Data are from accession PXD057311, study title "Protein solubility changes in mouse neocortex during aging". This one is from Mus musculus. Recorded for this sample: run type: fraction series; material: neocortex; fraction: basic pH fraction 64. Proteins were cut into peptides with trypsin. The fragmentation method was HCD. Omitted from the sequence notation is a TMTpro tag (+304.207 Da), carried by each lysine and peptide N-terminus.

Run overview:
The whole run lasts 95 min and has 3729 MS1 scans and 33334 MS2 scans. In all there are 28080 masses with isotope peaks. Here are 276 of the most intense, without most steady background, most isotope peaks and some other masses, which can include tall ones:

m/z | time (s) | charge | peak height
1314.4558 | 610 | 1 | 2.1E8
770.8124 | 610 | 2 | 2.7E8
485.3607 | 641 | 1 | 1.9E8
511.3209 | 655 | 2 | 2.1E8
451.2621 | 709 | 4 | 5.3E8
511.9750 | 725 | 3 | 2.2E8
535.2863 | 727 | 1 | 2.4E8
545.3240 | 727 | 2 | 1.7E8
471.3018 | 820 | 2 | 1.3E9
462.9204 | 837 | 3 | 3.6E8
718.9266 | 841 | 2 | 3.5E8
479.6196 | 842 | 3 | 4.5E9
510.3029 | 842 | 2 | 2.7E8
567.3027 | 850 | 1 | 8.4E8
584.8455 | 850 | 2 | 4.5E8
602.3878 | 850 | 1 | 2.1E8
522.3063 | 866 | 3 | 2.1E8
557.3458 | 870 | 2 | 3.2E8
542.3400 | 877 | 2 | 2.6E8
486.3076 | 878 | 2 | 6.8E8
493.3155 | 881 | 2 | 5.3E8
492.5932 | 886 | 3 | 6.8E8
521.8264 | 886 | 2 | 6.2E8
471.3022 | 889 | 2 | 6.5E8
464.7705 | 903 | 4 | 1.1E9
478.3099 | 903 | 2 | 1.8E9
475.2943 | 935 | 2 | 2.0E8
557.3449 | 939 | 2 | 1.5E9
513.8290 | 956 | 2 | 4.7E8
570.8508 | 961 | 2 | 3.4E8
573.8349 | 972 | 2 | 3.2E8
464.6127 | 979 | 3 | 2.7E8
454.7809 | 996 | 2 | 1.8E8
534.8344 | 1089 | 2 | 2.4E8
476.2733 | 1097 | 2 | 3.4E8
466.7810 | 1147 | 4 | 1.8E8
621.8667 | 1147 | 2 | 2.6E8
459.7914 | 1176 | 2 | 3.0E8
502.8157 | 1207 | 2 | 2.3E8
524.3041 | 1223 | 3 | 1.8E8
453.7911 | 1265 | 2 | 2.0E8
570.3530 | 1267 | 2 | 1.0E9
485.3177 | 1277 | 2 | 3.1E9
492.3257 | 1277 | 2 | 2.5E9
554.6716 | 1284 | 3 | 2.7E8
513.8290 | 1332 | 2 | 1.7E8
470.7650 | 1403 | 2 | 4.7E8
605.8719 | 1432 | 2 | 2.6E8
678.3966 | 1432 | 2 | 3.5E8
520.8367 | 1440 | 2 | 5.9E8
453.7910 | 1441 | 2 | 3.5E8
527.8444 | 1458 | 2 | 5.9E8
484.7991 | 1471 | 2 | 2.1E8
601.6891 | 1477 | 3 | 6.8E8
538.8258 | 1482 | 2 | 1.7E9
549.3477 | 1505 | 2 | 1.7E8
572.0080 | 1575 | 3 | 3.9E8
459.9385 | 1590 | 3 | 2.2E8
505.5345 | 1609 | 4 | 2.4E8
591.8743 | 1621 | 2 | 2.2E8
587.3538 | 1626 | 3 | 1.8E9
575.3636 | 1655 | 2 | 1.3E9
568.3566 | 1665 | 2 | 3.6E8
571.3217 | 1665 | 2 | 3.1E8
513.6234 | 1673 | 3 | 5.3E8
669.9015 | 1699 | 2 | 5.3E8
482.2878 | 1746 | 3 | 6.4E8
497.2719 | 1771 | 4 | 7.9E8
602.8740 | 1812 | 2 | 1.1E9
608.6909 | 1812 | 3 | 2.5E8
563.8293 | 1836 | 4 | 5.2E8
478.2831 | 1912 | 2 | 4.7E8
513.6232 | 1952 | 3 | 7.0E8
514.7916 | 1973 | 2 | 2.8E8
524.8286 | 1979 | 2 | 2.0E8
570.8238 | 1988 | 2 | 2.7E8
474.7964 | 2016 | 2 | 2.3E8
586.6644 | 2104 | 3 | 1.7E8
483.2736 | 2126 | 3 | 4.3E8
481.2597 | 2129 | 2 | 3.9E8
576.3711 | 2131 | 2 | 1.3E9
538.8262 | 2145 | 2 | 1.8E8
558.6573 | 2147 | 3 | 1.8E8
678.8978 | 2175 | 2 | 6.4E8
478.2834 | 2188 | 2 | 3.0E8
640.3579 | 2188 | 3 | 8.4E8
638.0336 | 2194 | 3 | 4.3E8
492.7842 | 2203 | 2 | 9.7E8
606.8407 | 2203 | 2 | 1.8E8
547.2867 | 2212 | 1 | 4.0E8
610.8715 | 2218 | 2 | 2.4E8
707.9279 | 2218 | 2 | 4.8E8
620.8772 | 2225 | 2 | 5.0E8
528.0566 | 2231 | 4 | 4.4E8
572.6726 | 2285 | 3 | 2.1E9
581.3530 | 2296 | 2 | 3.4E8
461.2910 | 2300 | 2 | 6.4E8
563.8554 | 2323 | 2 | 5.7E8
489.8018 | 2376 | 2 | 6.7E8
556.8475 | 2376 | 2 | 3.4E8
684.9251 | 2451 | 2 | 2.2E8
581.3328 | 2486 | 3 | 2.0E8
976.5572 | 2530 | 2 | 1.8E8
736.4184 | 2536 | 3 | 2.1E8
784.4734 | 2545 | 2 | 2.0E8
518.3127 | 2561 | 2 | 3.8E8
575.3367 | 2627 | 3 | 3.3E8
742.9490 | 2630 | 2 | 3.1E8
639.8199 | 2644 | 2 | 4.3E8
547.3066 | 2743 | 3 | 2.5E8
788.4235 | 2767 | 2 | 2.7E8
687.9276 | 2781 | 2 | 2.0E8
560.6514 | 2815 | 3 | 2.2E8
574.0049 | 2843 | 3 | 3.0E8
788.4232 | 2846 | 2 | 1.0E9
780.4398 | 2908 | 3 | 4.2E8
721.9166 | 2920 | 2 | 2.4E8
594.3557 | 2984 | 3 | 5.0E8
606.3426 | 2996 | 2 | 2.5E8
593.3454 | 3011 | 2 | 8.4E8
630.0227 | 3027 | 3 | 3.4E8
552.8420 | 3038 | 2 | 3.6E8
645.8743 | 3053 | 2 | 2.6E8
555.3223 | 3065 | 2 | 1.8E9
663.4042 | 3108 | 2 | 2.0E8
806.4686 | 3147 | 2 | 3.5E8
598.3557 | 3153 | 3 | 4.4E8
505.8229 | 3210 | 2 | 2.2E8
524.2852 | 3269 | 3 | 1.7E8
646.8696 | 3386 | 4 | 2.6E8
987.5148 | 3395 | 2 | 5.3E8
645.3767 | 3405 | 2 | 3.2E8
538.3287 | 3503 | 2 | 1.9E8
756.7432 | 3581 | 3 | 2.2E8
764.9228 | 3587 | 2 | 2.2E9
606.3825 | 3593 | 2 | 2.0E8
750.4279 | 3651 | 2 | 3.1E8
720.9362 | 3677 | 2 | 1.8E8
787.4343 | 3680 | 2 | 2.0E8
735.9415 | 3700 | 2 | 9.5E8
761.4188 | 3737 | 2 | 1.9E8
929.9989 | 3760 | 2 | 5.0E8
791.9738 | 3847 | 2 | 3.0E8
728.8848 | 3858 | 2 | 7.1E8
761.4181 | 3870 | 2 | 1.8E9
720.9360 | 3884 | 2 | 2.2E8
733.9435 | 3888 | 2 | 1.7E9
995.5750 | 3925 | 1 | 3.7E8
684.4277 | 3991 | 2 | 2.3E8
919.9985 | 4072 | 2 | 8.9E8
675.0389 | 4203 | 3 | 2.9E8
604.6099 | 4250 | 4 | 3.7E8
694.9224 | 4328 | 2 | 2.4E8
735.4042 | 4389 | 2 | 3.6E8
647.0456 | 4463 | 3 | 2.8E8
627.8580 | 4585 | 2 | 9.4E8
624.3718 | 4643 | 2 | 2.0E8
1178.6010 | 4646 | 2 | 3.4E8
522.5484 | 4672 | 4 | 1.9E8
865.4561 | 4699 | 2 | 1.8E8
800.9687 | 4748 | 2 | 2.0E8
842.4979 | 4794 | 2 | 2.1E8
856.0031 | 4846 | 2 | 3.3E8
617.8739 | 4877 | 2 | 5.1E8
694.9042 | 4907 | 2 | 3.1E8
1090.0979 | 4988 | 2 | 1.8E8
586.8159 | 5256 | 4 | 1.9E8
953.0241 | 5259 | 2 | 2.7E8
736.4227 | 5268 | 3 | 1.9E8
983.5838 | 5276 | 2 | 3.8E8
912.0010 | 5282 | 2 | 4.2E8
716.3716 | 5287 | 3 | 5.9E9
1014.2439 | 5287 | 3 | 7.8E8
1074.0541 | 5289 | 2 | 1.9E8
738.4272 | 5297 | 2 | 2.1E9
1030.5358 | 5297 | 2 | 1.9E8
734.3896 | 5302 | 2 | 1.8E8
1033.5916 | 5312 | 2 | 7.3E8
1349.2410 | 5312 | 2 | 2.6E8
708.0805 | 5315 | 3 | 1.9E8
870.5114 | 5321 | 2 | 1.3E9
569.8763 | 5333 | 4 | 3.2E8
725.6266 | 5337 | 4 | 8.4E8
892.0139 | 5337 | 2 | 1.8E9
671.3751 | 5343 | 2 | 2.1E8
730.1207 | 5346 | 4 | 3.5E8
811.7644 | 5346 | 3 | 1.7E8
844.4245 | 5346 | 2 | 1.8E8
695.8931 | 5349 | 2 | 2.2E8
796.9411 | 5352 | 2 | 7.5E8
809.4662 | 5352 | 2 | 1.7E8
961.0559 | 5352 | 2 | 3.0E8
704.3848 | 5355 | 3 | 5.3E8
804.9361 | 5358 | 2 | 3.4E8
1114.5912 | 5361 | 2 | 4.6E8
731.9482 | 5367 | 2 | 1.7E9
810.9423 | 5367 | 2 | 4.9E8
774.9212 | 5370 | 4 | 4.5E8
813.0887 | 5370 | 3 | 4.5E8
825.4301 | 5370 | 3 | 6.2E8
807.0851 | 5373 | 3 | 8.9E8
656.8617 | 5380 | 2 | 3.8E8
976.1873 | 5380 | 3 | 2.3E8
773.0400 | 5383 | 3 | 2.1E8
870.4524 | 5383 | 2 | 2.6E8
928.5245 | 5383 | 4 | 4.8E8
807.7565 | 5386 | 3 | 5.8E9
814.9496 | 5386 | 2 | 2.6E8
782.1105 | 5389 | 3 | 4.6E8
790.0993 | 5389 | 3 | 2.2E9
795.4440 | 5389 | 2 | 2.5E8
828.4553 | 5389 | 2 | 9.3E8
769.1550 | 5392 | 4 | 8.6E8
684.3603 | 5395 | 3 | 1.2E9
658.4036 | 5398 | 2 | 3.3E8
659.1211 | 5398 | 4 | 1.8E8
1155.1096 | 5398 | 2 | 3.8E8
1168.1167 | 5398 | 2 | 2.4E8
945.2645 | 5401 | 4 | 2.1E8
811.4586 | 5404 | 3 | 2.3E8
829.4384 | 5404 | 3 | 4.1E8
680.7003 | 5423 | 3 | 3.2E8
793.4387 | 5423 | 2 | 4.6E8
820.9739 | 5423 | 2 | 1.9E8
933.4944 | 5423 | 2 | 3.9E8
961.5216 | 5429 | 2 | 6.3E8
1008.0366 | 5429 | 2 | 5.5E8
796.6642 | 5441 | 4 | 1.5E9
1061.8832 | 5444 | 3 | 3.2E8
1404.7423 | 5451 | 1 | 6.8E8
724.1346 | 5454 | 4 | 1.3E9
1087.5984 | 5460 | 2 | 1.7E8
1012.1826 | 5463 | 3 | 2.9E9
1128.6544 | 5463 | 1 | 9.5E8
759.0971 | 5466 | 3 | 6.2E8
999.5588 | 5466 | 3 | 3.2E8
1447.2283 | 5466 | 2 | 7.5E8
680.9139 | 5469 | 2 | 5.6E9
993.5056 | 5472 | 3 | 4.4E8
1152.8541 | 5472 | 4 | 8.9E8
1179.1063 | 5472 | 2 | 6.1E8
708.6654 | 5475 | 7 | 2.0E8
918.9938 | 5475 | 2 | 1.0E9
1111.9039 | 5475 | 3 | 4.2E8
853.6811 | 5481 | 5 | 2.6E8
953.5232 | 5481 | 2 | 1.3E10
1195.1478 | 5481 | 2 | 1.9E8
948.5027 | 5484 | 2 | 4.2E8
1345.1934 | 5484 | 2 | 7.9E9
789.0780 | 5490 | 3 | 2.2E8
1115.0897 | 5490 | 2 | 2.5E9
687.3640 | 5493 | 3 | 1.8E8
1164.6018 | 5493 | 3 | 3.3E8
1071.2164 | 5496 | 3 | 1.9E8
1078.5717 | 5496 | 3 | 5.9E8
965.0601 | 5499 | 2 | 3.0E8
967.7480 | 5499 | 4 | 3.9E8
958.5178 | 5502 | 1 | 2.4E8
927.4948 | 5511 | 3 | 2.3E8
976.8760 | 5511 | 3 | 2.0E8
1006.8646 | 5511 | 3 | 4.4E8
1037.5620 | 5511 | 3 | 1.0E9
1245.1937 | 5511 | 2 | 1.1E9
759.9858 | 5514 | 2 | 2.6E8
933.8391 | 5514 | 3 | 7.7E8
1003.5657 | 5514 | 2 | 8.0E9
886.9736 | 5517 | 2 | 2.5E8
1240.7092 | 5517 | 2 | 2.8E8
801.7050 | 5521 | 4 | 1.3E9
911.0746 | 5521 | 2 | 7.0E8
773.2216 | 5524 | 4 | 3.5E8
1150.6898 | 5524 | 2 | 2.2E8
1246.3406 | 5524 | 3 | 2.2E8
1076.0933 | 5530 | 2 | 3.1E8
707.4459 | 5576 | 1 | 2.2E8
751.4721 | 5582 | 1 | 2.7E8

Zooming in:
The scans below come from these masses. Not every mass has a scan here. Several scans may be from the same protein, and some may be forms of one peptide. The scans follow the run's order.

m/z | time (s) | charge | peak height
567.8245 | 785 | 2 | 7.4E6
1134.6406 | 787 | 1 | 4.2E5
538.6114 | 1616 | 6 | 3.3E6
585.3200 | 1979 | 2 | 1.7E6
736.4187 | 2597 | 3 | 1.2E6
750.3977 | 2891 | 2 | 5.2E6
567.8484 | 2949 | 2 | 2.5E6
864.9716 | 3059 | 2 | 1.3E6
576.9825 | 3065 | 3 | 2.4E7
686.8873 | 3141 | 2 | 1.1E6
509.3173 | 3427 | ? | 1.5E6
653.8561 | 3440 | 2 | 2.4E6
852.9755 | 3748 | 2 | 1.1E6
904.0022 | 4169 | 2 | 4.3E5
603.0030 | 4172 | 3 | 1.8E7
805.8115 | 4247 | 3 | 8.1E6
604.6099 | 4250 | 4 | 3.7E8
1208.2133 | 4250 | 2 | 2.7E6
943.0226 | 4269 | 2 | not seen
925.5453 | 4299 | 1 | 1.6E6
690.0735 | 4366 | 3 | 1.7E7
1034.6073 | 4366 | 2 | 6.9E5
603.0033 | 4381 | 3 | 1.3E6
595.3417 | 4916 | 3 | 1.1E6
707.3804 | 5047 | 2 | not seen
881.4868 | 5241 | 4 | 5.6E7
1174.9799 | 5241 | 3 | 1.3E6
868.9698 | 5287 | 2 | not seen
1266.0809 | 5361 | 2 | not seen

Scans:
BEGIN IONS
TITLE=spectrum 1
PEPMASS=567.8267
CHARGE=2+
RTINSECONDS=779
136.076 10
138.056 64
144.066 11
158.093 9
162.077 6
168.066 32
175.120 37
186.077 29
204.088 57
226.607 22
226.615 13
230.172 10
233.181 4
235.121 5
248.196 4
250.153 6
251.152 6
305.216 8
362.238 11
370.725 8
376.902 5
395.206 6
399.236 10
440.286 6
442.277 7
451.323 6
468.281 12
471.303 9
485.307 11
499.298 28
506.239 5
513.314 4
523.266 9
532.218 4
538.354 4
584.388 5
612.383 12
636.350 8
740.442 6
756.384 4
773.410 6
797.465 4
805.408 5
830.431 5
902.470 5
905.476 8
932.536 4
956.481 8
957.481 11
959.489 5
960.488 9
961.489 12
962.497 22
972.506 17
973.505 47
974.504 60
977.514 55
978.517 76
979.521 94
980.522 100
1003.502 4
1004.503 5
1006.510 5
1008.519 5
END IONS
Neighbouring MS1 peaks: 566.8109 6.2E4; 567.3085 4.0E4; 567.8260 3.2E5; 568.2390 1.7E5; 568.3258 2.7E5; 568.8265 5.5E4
Annotated peaks: 136.08: imm Y, 158.09: y1-NH3, 175.12: y1, 305.22: tag ion, 362.24: b1, 370.73: b4++, 395.21: y3, 399.24: b5++, 471.30: a2, 499.30: b2, 506.24: y4-NH3, 523.27: y4, 584.39: a3, 612.38: b3, 636.35: y5, 740.44: b4, 756.38: y6-NH3, 773.41: y6, 797.47: b5
Match: GHLQGYR
Confidence in the match: 99%
Other candidates: nothing close

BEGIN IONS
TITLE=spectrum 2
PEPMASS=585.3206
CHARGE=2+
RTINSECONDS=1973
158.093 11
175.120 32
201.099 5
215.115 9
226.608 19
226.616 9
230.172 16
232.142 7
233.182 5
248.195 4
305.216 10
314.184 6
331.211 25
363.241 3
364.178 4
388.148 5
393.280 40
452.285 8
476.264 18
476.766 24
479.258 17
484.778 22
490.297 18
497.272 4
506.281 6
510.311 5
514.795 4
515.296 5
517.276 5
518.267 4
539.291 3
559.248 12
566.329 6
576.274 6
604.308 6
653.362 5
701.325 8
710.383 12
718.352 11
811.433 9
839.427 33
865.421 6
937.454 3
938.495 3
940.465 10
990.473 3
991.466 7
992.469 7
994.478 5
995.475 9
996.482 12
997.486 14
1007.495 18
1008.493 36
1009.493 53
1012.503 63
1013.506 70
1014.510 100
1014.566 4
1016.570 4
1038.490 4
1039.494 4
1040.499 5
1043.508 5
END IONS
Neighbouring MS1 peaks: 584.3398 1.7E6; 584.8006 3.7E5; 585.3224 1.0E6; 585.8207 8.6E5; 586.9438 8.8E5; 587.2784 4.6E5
Annotated peaks: 158.09: y1-NH3, 175.12: y1, 215.12: y2-NH3, 232.14: y2, 305.22: tag ion, 314.18: y3-NH3, 331.21: y3, 388.15: int. NSGE, 452.29: b1, 517.28: y5, 566.33: b2, 604.31: y6, 653.36: b3, 701.33: y7-NH3, 710.38: b4, 718.35: y7, 811.43: a5, 839.43: b5, 938.50: b6
Match: FNSGEVGR
Confidence in the match: 99%
Other candidates: nothing close

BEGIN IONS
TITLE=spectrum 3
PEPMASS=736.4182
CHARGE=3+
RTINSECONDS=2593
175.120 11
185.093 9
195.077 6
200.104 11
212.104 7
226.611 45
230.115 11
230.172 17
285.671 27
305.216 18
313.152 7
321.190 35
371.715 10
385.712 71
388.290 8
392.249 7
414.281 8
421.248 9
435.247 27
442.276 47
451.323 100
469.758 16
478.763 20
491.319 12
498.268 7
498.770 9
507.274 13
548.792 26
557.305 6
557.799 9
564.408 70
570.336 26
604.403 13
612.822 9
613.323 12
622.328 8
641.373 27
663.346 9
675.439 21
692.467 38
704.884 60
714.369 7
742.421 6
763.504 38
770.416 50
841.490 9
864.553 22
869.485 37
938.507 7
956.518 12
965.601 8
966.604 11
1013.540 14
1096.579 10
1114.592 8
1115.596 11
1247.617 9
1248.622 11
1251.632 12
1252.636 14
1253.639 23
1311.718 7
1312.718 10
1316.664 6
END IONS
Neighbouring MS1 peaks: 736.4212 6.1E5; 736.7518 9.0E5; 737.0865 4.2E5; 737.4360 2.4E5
Annotated peaks: 200.10: int. QA, 212.10: int. TQ-H2O, 230.12: int. TQ, 285.67: b2++, 305.22: tag ion, 321.19: b3++, 385.71: b4++, 414.28: a1, 435.25: b5++, 442.28: b1, 451.32: y1, 469.76: b6-H2O++, 478.76: b6++, 498.27: b7-H2O++, 498.77: b7-H2O++ iso1, 507.27: b7++, 548.79: b8-H2O++, 557.80: b8++, 564.41: y2, 570.34: b2, 612.82: b9-H2O++, 613.32: b9-H2O++ iso1, 641.37: b3, 663.35: b10-H2O++, 675.44: y3-NH3, 692.47: y3, 714.37: b11-NH3++, 742.42: a4, 763.50: y4, 770.42: b4, 841.49: a5, 864.55: y5, 869.49: b5, 938.51: b6-H2O, 956.52: b6, 965.60: y6, 1013.54: b7, 1096.58: b8-H2O, 1114.59: b8, 1115.60: b8 iso1
Match: HQAEVSGTQTTAQLK
Confidence in the match: 99%
Other candidates: nothing close

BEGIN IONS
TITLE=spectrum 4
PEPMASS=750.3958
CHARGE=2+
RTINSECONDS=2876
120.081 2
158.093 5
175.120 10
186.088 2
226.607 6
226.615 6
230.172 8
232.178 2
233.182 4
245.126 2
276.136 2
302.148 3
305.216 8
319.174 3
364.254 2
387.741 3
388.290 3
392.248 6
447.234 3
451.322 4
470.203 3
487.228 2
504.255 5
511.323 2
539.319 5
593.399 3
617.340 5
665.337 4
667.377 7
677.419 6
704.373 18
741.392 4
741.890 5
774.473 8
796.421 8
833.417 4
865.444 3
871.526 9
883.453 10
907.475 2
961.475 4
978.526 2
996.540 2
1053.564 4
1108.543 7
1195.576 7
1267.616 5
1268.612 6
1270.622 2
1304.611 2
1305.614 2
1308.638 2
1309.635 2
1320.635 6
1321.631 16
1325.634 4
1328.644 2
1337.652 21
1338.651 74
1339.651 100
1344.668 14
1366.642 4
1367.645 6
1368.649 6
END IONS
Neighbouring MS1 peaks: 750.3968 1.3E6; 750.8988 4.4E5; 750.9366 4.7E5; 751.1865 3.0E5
Annotated peaks: 120.08: imm F, 158.09: y1-NH3, 175.12: y1, 245.13: y2-NH3, 302.15: y3-NH3, 305.22: tag ion, 319.17: y3, 364.25: a1, 392.25: b1, 447.23: y4, 487.23: y5-NH3, 504.26: y5, 511.32: a2, 539.32: b2, 617.34: y6, 667.38: b3, 704.37: y7, 741.39: parent-H2O++, 741.89: parent-NH3++, 796.42: b4, 833.42: y8, 865.44: b5-H2O, 883.45: b5, 961.48: y9, 978.53: b6-H2O, 996.54: b6, 1053.56: b7, 1108.54: y10, 1308.64: b10-NH3, 1309.64: b10-NH3 iso1
Match: SFQESLGQGSR
Confidence in the match: 99%
Other candidates: nothing close

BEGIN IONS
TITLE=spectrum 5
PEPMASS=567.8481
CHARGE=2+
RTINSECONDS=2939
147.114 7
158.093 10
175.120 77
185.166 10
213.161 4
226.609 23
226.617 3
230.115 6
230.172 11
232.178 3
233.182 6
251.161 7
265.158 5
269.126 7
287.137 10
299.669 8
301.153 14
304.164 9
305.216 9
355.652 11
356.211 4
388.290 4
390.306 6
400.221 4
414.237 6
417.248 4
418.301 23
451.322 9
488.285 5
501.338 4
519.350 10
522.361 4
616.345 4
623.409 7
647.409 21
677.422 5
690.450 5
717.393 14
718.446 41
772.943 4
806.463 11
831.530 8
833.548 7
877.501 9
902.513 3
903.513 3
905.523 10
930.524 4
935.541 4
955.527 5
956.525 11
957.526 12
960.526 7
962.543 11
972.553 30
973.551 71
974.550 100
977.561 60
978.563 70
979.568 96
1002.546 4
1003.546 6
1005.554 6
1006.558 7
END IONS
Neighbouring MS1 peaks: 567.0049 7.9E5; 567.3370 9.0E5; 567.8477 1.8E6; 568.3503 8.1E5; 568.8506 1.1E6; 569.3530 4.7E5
Annotated peaks: 158.09: y1-NH3, 175.12: y1, 287.14: y2-NH3, 299.67: y5-H2O++, 301.15: int. TQA, 304.16: y2, 305.22: tag ion, 390.31: a1, 400.22: y3-NH3, 414.24: int. TQAI, 417.25: y3, 418.30: b1, 488.29: y4, 501.34: b2-H2O, 519.35: b2, 616.35: y5, 647.41: b3, 690.45: a4, 717.39: y6, 718.45: b4, 831.53: b5
Match: ITQAIER
Confidence in the match: 99%
Other candidates: nothing close

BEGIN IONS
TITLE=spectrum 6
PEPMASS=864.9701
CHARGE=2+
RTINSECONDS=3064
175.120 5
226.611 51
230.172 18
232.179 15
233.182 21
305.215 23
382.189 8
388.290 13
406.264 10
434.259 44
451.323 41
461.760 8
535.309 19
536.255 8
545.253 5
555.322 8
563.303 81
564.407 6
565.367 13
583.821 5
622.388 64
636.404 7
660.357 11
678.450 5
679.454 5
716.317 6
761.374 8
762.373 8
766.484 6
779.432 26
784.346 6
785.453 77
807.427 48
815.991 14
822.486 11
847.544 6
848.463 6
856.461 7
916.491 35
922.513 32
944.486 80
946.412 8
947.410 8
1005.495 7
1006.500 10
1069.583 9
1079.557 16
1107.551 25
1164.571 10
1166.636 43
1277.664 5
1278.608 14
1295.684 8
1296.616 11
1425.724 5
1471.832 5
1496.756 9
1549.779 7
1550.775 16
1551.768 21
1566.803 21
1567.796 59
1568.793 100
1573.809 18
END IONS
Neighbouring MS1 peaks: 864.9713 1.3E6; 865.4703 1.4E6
Annotated peaks: 305.22: tag ion, 382.19: int. PFH, 406.26: a1, 434.26: b1, 451.32: y1, 461.76: y5++, 535.31: a2, 545.25: int. PFHY, 563.30: b2, 565.37: y2, 583.82: y7++, 622.39: y3, 660.36: b3, 716.32: int. PFHYGN, 779.43: a4, 785.45: y4, 807.43: b4, 856.46: parent-NH3++, 916.49: a5, 922.51: y5, 944.49: b5, 1069.58: y6, 1079.56: a6, 1107.55: b6, 1164.57: b7, 1166.64: y7, 1277.66: y8-H2O, 1278.61: b8, 1295.68: y8
Match: EEPFHYGNK
Confidence in the match: 99%
Other candidates: nothing close

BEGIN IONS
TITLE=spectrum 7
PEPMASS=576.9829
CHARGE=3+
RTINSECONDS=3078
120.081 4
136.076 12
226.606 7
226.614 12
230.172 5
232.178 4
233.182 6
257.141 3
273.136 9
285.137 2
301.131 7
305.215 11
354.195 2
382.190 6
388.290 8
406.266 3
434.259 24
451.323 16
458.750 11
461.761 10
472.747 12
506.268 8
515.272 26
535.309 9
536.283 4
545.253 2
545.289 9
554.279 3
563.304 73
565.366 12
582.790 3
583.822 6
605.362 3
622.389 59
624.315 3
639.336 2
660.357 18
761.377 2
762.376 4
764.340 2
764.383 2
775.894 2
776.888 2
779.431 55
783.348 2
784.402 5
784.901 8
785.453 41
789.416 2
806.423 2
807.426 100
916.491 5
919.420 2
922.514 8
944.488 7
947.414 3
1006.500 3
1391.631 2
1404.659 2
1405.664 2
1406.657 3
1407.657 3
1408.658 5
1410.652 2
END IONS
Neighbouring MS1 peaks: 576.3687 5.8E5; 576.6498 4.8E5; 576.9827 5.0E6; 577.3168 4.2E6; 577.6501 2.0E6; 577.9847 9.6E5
The same neutral mass as scan 6, in a different charge state and at about the same time. The peaks in common include that scan's b5, y1, y2, y3, y4, y5, y5++ and y7++.
Annotated peaks: 120.08: imm F, 136.08: imm Y, 257.14: int. FH-CO, 273.14: int. HY-CO, 285.14: int. FH, 301.13: int. HY, 305.22: tag ion, 382.19: int. PFH, 406.27: a1, 434.26: b1, 451.32: y1, 461.76: y5++, 472.75: b5++, 535.31: a2, 545.25: int. PFHY, 545.29: b2-H2O, 554.28: b6++, 563.30: b2, 565.37: y2, 582.79: b7++, 583.82: y7++, 605.36: y3-NH3, 622.39: y3, 639.34: y8-H2O++, 660.36: b3, 779.43: a4, 785.45: y4, 789.42: b4-H2O, 807.43: b4, 916.49: a5, 922.51: y5, 944.49: b5
Match: EEPFHYGNK
Confidence in the match: 99%
Other candidates: nothing close

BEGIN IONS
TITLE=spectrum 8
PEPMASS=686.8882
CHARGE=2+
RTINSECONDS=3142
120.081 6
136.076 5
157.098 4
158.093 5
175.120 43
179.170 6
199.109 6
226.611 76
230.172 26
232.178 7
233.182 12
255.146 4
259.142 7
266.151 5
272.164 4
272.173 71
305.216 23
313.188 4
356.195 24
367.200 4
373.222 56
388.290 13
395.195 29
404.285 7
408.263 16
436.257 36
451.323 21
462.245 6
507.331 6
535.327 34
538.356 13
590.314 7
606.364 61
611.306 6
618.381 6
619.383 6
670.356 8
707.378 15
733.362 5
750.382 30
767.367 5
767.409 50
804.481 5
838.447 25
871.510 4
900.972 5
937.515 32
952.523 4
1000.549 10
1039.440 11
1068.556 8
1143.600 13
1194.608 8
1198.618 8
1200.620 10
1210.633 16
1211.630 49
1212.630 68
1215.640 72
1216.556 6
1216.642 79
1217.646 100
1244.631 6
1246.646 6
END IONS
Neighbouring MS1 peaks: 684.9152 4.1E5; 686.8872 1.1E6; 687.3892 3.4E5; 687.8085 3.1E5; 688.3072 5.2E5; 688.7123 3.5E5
Annotated peaks: 158.09: y1-NH3, 175.12: y1, 259.14: y2-NH3, 266.15: int. APP, 305.22: tag ion, 356.20: y3-NH3, 373.22: y3, 395.20: int. PPAE, 408.26: a1, 436.26: b1, 507.33: a2, 535.33: b2, 606.36: b3, 670.36: y6, 750.38: y7-NH3, 767.41: y7, 838.45: y8, 871.51: b6, 937.52: y9, 1000.55: b7
Match: MVAPPAEPTR
Confidence in the match: 99%
Other candidates: nothing close

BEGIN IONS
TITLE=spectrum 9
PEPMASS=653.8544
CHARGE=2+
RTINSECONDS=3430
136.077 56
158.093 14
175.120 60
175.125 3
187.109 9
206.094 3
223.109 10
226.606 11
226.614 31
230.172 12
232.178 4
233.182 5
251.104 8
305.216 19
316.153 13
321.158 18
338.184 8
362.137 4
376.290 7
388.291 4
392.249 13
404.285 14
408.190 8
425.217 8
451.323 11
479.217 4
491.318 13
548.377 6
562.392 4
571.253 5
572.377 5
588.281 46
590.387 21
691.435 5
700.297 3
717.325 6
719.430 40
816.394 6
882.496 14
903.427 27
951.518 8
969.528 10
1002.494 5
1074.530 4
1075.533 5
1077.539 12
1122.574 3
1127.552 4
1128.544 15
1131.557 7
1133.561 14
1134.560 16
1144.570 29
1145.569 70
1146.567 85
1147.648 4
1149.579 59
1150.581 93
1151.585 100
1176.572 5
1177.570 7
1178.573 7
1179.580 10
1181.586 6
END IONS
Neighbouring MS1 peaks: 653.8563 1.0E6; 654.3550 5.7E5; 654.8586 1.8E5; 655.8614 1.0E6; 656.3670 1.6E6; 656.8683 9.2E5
Annotated peaks: 136.08: imm Y, 158.09: y1-NH3, 175.12: y1, 305.22: tag ion, 316.15: int. SVE, 321.16: y2-NH3, 338.18: y2, 376.29: a1, 404.29: b1, 408.19: y3-NH3, 425.22: y3, 479.22: int. SVEY, 491.32: b2, 562.39: a3, 571.25: y4-NH3, 572.38: b3-H2O, 588.28: y4, 590.39: b3, 691.44: a4, 700.30: y5-NH3, 717.33: y5, 719.43: b4, 816.39: y6, 882.50: b5, 903.43: y7, 951.52: b6-H2O, 969.53: b6
Match: VSVEYSYR
Confidence in the match: 99%
Other candidates: nothing close

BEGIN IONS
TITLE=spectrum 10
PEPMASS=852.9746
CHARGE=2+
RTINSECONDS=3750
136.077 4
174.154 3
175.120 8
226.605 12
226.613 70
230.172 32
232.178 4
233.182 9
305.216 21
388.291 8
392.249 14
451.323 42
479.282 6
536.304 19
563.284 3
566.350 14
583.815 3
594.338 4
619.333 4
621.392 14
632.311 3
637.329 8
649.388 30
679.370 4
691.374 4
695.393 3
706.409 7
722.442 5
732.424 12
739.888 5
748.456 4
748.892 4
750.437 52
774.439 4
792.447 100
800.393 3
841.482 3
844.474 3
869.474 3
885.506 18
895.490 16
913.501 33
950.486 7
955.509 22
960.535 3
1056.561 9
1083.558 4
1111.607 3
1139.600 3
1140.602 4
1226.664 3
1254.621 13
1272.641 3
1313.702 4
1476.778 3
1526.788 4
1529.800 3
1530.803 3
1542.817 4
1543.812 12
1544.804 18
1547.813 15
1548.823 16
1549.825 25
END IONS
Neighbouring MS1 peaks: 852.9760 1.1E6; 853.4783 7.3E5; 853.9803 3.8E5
Annotated peaks: 136.08: imm Y, 305.22: tag ion, 392.25: b1, 451.32: y1, 479.28: b2, 536.30: b3, 566.35: y2, 621.39: a4, 649.39: b4, 695.39: y3, 722.44: a5, 732.42: b5-H2O, 750.44: b5, 774.44: y4-H2O, 792.45: y4, 885.51: a6, 895.49: b6-H2O, 913.50: b6, 955.51: y5, 1056.56: y6, 1111.61: a8, 1139.60: b8, 1140.60: b8 iso1, 1226.66: y8, 1254.62: b9, 1313.70: y9
Match: SSGLTYPEDK
Confidence in the match: 99%
Other candidates: nothing close

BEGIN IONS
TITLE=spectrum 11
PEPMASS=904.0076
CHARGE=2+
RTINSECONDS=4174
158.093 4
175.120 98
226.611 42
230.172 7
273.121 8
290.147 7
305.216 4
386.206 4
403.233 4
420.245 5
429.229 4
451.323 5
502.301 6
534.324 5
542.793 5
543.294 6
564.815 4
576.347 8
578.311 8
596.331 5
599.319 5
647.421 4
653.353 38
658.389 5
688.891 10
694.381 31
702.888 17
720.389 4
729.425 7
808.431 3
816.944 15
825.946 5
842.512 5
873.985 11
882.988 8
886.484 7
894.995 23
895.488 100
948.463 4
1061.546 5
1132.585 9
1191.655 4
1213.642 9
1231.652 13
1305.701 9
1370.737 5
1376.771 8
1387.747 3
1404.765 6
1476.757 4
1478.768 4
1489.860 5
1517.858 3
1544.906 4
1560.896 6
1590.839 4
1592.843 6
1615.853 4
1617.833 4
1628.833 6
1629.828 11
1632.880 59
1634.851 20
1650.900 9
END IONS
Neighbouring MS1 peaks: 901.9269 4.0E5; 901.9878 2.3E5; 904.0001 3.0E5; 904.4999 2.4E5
Annotated peaks: 158.09: y1-NH3, 175.12: y1, 273.12: y2-NH3, 290.15: y2, 305.22: tag ion, 386.21: y3-NH3, 403.23: y3, 420.25: b1, 502.30: y4, 576.35: b2, 596.33: b8++, 599.32: y5-NH3, 647.42: a3, 653.35: b9++, 658.39: b3-NH3, 694.38: y12++, 702.89: b10++, 729.43: b4-NH3, 808.43: b12-NH3++, 816.94: b12++, 842.51: b5-NH3, 895.00: parent-H2O++, 895.49: parent-NH3++, 948.46: y8, 1061.55: y9, 1132.59: y10, 1191.66: b8, 1213.64: y11-H2O, 1231.65: y11, 1305.70: b9, 1370.74: y12-NH3, 1376.77: a10, 1387.75: y12, 1404.77: b10, 1489.86: a11, 1517.86: b11, 1615.85: b12-NH3, 1632.88: b12
Match: DRVALSNMNVIDR
Confidence in the match: 90%
Other candidates: nothing close

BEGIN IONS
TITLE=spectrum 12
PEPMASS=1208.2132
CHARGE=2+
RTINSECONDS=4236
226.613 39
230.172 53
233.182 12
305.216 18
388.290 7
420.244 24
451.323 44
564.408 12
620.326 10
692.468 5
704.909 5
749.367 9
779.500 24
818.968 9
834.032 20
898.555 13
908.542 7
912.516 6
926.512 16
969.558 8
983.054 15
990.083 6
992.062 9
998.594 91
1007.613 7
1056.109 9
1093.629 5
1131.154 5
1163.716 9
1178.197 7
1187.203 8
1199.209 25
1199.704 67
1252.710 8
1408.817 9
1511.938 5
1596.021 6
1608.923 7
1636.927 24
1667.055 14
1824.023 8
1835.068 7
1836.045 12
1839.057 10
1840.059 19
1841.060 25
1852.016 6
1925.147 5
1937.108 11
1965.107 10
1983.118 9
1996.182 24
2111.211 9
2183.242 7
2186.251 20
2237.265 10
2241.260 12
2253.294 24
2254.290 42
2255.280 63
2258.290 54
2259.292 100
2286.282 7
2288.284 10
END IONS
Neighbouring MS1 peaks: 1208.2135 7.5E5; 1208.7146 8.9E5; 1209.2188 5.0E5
Annotated peaks: 305.22: tag ion, 420.24: b1, 451.32: y1, 564.41: y2, 620.33: b3, 692.47: y3, 704.91: b7++, 749.37: b4, 779.50: y4, 818.97: b9++, 834.03: y9++, 898.56: y10++, 908.54: y5, 926.51: b11++, 983.05: b12++, 990.08: y12-NH3++, 998.59: y12++, 1007.61: y6, 1163.72: y7, 1199.21: parent-H2O++, 1199.70: parent-NH3++, 1252.71: b6, 1408.82: b7, 1596.02: y8, 1608.92: a9, 1636.93: b9, 1667.06: y9, 1824.02: a11, 1852.02: b11, 1925.15: y11, 1937.11: a12, 1965.11: b12, 1996.18: y12
Match: DAEEAKRVESQLK
Confidence in the match: 99%
Other candidates: nothing close

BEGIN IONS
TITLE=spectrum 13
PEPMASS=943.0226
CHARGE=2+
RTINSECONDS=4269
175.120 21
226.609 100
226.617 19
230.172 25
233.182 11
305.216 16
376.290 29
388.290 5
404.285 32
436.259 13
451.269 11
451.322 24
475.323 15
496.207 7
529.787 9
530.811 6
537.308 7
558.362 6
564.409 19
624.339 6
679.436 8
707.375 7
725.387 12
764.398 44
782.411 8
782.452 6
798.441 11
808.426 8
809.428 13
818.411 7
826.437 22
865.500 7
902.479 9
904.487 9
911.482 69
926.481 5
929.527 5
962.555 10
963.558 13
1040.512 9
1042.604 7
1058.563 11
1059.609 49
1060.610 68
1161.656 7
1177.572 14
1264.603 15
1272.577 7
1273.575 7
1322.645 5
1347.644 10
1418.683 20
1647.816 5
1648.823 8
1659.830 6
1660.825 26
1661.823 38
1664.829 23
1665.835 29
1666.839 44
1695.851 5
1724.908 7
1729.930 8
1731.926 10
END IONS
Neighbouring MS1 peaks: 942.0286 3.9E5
Annotated peaks: 305.22: tag ion, 436.26: b1, 451.32: y1, 537.31: b2, 564.41: y2, 624.34: b3, 679.44: y3, 707.38: b4-H2O, 725.39: b4, 798.44: a5, 808.43: b5-H2O, 826.44: b5, 865.50: y5, 962.56: y6, 1059.61: y7
Match: MTSTTPPGEDIK
Confidence in the match: 99%
Other candidates: nothing close
Likely interfering peptide: VAM(ox)SHFEPSEYIR [z=2] - 175.12: y1, 451.27: y3, 475.32: b2, 764.40: y6, 1040.51: y8, 1177.57: y9, 1264.60: y10

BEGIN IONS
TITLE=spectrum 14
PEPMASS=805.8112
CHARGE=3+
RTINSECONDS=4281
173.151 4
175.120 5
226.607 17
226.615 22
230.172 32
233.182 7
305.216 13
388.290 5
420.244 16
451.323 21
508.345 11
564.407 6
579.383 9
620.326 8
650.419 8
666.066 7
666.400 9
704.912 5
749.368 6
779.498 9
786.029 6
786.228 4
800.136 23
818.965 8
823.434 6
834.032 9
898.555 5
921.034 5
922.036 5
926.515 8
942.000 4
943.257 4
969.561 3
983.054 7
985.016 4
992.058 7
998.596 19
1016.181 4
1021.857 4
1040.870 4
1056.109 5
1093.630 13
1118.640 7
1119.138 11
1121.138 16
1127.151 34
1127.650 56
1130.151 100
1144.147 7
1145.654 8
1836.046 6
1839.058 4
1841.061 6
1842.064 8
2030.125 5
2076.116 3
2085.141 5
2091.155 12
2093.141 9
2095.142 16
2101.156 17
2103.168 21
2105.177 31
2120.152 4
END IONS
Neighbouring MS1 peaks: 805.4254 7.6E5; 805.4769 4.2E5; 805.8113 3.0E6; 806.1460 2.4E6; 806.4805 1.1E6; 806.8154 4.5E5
The same neutral mass as scan 12, at another charge. Shared peaks include scan 12's b11++, b12++, y1, y2, y4, y9++, y10++ and y12++.
Annotated peaks: 305.22: tag ion, 420.24: b1, 451.32: y1, 564.41: y2, 620.33: b3, 666.07: y12+++, 666.40: y12+++ iso1, 704.91: b7++, 749.37: b4, 779.50: y4, 800.14: parent-NH3+++, 818.97: b9++, 834.03: y9++, 898.56: y10++, 926.52: b11++, 983.05: b12++, 998.60: y12++
Match: DAEEAKRVESQLK
Confidence in the match: 99%
Other candidates: nothing close

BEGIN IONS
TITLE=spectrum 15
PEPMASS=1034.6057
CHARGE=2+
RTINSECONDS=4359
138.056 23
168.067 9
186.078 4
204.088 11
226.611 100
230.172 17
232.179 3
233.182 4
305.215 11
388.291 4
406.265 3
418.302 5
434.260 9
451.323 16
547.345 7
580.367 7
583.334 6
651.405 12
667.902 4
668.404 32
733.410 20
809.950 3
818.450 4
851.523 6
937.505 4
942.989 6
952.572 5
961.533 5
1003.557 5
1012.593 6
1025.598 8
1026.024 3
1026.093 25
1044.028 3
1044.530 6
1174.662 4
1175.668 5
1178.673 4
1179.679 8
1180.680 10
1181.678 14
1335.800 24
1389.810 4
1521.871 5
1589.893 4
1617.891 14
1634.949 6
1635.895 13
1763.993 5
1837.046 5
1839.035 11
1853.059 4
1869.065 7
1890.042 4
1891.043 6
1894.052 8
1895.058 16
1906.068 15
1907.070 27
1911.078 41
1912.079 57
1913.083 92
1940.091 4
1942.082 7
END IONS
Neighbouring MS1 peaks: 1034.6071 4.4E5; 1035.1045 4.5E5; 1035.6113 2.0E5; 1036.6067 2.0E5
Annotated peaks: 305.22: tag ion, 406.27: a1, 434.26: b1, 451.32: y1, 547.35: b2, 580.37: y2, 651.41: y3, 668.40: y9++, 733.41: b4, 851.52: y5, 952.57: y6, 1003.56: b6, 1025.60: parent-H2O++, 1026.09: parent-NH3++, 1335.80: y9, 1521.87: y11, 1589.89: a12, 1617.89: b12, 1634.95: y12
Match: ELADNRLTTVAEK
Confidence in the match: 99%
Other candidates: nothing close

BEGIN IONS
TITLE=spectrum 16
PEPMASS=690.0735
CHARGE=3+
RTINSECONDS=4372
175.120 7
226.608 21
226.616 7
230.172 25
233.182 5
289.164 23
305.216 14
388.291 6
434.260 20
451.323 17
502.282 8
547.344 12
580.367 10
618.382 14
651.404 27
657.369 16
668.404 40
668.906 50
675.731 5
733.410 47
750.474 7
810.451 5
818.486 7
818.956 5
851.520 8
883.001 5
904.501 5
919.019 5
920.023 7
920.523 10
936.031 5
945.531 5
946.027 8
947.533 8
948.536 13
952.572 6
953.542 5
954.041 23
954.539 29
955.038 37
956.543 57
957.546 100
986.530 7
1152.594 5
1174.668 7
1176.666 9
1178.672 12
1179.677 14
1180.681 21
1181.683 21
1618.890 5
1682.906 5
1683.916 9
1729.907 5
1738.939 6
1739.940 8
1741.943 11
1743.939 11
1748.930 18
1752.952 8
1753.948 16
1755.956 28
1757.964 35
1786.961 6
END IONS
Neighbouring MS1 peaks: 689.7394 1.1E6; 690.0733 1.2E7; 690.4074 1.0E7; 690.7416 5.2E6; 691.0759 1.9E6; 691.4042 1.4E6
The same neutral mass as scan 15, at another charge and at about the same time. Recurring here: scan 15's b2, b4, y1, y2, y3, y5, y6 and y9++.
Annotated peaks: 305.22: tag ion, 434.26: b1, 451.32: y1, 502.28: b6++, 547.34: b2, 580.37: y2, 618.38: b3, 651.40: y3, 668.40: y9++, 668.91: y9++ iso1, 733.41: b4, 750.47: y4, 851.52: y5, 952.57: y6, 986.53: b6-NH3
Match: ELADNRLTTVAEK
Confidence in the match: 99%
Other candidates: nothing close

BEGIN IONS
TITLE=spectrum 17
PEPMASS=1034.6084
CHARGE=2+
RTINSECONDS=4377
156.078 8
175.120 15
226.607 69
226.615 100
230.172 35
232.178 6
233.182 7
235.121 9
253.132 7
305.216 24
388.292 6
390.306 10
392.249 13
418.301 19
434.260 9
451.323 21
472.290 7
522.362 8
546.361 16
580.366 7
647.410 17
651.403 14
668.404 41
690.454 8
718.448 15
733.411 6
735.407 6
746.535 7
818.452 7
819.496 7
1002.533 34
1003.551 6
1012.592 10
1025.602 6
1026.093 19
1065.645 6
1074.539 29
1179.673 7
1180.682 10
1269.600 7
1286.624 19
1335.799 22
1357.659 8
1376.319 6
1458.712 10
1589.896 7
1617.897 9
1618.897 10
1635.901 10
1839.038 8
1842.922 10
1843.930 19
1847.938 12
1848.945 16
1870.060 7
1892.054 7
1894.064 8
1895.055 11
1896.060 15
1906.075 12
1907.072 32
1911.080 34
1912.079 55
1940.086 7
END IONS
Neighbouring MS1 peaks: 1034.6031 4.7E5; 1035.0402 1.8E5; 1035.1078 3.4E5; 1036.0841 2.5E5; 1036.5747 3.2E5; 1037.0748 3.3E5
Same neutral mass as scan 16, in a different charge state and at about the same time. Recurring here: that scan's b1, b4, y1, y2, y3 and y9++.
Annotated peaks: 305.22: tag ion, 434.26: b1, 451.32: y1, 580.37: y2, 651.40: y3, 668.40: y9++, 733.41: b4, 1003.55: b6, 1025.60: parent-H2O++, 1026.09: parent-NH3++, 1065.65: y7, 1335.80: y9, 1589.90: a12, 1617.90: b12, 1618.90: b12 iso1
Match: ELADNRLTTVAEK
Confidence in the match: 99%
Other candidates: nothing close

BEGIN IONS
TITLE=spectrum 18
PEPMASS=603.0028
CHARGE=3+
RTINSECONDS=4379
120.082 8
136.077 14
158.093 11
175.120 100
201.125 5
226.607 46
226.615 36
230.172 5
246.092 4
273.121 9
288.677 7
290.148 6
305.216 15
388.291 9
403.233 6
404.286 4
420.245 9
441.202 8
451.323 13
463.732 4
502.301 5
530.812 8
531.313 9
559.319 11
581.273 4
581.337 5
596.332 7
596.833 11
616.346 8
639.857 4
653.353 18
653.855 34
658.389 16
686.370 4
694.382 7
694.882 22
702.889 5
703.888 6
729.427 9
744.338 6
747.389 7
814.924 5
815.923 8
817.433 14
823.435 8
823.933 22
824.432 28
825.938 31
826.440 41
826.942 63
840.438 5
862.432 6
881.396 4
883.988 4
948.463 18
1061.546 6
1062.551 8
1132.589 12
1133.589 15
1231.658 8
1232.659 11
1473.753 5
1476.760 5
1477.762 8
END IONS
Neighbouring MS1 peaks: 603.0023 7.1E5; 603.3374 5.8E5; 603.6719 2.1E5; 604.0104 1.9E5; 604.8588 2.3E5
The same neutral mass as scan 11, in a different charge state, but 3 min later. Shared peaks include scan 11's y2, y3, y4, y8, y9, y10, y11 and y12++.
Annotated peaks: 158.09: y1-NH3, 175.12: y1, 273.12: y2-NH3, 288.68: b2++, 290.15: y2, 305.22: tag ion, 403.23: y3, 420.25: b1, 502.30: y4, 530.81: b7++, 531.31: b7++ iso1, 559.32: b2-NH3, 596.33: b8++, 616.35: y5, 653.35: b9++, 658.39: b3-NH3, 694.38: y12++, 702.89: b10++, 729.43: b4-NH3, 747.39: y6, 948.46: y8, 1061.55: y9, 1132.59: y10, 1133.59: y10 iso1, 1231.66: y11, 1232.66: y11 iso1
Match: DRVALSNMNVIDR
Confidence in the match: 99%
Other candidates: nothing close

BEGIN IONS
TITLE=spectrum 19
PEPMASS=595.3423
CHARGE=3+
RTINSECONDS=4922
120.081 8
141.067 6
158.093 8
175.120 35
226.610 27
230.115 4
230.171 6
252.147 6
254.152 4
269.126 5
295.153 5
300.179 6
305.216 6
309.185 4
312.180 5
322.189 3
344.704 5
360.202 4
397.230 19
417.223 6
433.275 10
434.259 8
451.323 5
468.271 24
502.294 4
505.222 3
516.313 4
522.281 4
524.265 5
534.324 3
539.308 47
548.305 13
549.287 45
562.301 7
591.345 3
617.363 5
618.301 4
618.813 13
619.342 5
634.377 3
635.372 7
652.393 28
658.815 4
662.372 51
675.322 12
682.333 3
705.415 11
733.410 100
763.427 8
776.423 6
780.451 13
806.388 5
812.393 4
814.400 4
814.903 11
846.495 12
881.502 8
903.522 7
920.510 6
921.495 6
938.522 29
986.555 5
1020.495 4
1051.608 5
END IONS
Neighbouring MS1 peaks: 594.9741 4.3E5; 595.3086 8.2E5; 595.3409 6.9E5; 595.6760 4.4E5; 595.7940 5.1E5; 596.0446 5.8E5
Annotated peaks: 158.09: y1-NH3, 175.12: y1, 230.12: int. TQ, 295.15: y2-NH3, 305.22: tag ion, 312.18: y2, 434.26: b1, 468.27: y4, 522.28: y5-NH3, 539.31: y5, 549.29: b2, 634.38: a3, 635.37: y6-NH3, 652.39: y6, 662.37: b3, 705.42: a4, 733.41: b4, 763.43: y7-NH3, 780.45: y7, 846.50: b5, 881.50: y8, 903.52: b6, 920.51: y9-H2O, 921.50: y9-NH3, 938.52: y9, 986.56: b7-H2O, 1051.61: y10
Match: EDLALGTQLAGVHR
Confidence in the match: 99%
Other candidates: nothing close

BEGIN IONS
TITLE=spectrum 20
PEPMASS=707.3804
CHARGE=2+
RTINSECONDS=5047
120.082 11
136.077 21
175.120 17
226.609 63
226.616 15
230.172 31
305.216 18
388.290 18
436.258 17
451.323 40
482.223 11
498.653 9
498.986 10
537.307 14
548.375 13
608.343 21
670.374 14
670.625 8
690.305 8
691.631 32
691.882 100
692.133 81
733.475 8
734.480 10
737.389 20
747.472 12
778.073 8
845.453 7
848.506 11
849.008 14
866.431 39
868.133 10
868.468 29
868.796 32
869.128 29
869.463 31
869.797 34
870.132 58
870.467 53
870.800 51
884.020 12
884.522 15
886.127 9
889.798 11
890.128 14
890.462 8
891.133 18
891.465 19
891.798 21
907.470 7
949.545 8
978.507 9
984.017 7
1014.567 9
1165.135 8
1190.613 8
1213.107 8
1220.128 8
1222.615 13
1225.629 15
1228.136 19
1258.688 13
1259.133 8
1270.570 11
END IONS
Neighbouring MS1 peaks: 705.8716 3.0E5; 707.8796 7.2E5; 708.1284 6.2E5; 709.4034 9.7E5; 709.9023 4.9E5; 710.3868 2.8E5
Annotated peaks: 120.08: imm F, 175.12: y1, 305.22: tag ion, 436.26: b1, 537.31: b2, 608.34: b3, 737.39: b4, 978.51: y8, 1222.62: b8-NH3
Match: MTAEQFLNR
Confidence in the match: 90%
Other candidates: nothing close

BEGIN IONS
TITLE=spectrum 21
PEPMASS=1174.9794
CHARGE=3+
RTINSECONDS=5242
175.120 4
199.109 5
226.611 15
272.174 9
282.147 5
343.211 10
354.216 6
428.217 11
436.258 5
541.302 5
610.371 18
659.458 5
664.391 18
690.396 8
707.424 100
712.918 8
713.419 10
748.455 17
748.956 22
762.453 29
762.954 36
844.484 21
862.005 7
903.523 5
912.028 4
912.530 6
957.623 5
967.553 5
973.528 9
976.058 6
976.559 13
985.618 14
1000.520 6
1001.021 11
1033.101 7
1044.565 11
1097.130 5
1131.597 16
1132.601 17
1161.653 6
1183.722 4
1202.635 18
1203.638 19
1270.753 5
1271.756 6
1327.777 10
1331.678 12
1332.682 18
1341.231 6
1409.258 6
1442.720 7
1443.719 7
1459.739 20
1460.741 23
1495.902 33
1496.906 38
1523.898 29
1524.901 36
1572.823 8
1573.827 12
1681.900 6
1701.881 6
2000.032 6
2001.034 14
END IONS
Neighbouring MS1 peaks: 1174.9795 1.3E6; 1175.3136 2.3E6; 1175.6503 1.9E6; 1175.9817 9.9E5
Annotated peaks: 175.12: y1, 199.11: int. PT, 272.17: y2, 343.21: y3, 354.22: y7++, 428.22: int. TQPT, 436.26: int. PPAVA, 541.30: int. PTTQI, 610.37: y6, 659.46: b3, 664.39: b10++, 690.40: y7-NH3, 707.42: y7, 712.92: b11++, 713.42: b11++ iso1, 762.45: b12++, 762.95: b12++ iso1, 844.48: y8, 912.03: b15++, 912.53: b15++ iso1, 957.62: a6, 973.53: y9, 976.06: b16++, 976.56: b16++ iso1, 985.62: b6, 1000.52: y19++, 1001.02: y19++ iso1, 1044.57: y10, 1131.60: y11, 1132.60: y11 iso1, 1183.72: b8, 1202.64: y12, 1203.64: y12 iso1, 1270.75: b9, 1271.76: b9 iso1, 1327.78: b10, 1331.68: y13, 1332.68: y13 iso1, 1442.72: y14-NH3, 1443.72: y14-NH3 iso1, 1459.74: y14, 1460.74: y14 iso1, 1495.90: a12, 1496.91: a12 iso1, 1523.90: b12, 1524.90: b12 iso1, 1572.82: y15, 1573.83: y15 iso1, 2000.03: y19
Match: VRVPTQPTSGPVPTTQIQEASAEHPPAVAPR
Confidence in the match: 99%
Other candidates: nothing close

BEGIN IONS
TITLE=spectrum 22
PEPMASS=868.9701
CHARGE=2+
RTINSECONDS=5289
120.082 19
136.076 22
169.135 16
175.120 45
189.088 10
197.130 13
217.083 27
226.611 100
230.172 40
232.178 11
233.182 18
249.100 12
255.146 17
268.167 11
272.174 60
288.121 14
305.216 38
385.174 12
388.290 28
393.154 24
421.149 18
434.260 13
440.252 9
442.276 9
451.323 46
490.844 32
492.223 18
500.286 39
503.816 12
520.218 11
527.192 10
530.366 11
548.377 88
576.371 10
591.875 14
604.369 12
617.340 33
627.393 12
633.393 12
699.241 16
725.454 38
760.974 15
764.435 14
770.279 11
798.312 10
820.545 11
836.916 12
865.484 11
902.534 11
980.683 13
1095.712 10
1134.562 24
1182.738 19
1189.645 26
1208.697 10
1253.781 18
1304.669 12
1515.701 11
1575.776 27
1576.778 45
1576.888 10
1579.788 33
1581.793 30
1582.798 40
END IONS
Annotated peaks: 175.12: y1, 255.15: y2-NH3, 272.17: y2, 305.22: tag ion, 500.29: y4, 633.39: b4, 764.44: b5, 865.48: b6
Match: GGTLMTVTGDVEPR
Confidence in the match: 90%
Other candidates: nothing close
Likely interfering peptide: EGLPFGTDGTGNIR [z=2] - 604.37: b3, 617.34: y6, 1134.56: y11, 1304.67: y13

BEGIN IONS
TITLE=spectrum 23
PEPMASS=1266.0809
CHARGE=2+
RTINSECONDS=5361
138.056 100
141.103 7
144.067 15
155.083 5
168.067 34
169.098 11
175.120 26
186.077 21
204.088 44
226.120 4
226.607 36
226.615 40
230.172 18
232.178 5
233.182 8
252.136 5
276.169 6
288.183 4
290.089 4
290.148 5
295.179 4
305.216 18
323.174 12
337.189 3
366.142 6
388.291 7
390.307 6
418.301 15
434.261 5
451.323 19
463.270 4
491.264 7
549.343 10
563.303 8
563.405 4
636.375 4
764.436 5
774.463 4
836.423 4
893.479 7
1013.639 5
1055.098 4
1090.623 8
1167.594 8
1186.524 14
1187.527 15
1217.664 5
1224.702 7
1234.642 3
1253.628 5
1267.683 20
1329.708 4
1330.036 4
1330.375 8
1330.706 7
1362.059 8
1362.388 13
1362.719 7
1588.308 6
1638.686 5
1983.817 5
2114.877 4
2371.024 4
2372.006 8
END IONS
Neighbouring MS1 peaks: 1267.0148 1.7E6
Annotated peaks: 175.12: y1, 276.17: y2, 305.22: tag ion, 390.31: a1, 418.30: b1, 549.34: b2, 636.38: b3, 764.44: b4, 893.48: b5, 1186.52: y10, 1187.53: y10 iso1, 1638.69: y14
Match: LMSQESYSDMSSQSFNETR
Confidence in the match: 90%
Other candidates: nothing close

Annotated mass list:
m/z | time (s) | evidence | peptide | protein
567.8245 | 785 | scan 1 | GHLQGYR | Nrcam
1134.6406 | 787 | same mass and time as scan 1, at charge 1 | GHLQGYR | Nrcam
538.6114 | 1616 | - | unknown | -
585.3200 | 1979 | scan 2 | FNSGEVGR | Fhod3
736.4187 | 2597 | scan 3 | HQAEVSGTQTTAQLK | Nrcam
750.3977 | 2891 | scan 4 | SFQESLGQGSR | Prickle2
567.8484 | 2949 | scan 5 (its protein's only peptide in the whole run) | ITQAIER | Dnajc28 (rests on one peptide)
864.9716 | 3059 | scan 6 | EEPFHYGNK | Prickle2
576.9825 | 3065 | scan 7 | EEPFHYGNK | Prickle2
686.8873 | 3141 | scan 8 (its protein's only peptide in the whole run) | MVAPPAEPTR | Ldb2 (rests on one peptide)
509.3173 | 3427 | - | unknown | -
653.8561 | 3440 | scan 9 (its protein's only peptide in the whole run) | VSVEYSYR | Fcho1 (rests on one peptide)
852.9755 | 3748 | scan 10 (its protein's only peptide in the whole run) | SSGLTYPEDK | Ubr3 (rests on one peptide)
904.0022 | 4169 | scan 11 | DRVALSNMNVIDR | Npepps
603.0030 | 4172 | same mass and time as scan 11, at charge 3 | DRVALSNMNVIDR | Npepps
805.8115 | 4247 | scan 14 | DAEEAKRVESQLK | Got2
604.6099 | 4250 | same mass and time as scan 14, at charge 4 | DAEEAKRVESQLK | Got2
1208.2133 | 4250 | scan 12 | DAEEAKRVESQLK | Got2
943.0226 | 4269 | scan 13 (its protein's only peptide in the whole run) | MTSTTPPGEDIK | Dock5 (rests on one peptide)
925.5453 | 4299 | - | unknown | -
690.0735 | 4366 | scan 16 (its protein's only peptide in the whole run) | ELADNRLTTVAEK | Clip2 (rests on one peptide)
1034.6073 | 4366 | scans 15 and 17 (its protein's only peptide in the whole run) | ELADNRLTTVAEK | Clip2 (rests on one peptide)
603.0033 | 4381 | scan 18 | DRVALSNMNVIDR | Npepps
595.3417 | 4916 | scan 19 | EDLALGTQLAGVHR | Fhod3
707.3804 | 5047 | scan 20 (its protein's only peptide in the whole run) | MTAEQFLNR | Ubxn11 (rests on one peptide)
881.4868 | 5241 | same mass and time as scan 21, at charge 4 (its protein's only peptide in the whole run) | VRVPTQPTSGPVPTTQIQEASAEHPPAVAPR | Ndufv3 (rests on one peptide)
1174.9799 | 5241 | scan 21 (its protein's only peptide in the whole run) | VRVPTQPTSGPVPTTQIQEASAEHPPAVAPR | Ndufv3 (rests on one peptide)
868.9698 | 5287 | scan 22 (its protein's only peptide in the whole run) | GGTLMTVTGDVEPR | Cstf2 (rests on one peptide)
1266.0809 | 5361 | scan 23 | LMSQESYSDMSSQSFNETR | Prickle2

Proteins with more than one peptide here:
- Scans 1 and 3: 2 peptides of Neuronal cell adhesion molecule (Nrcam, Q810U4). These scans cover residues 690-704 and 870-876 of its 1256 residues.
- Scans 2 and 19: 2 peptides of FH1/FH2 domain-containing protein 3 (Fhod3, Q76LL6). These scans cover residues 35-48 and 910-917 of its 1578 residues.
- Scans 4, 6, 7 and 23: 3 peptides of Prickle-like protein 2 (Prickle2, Q80Y24). These scans cover residues 398-406, 477-495 and 732-742 of its 845 residues.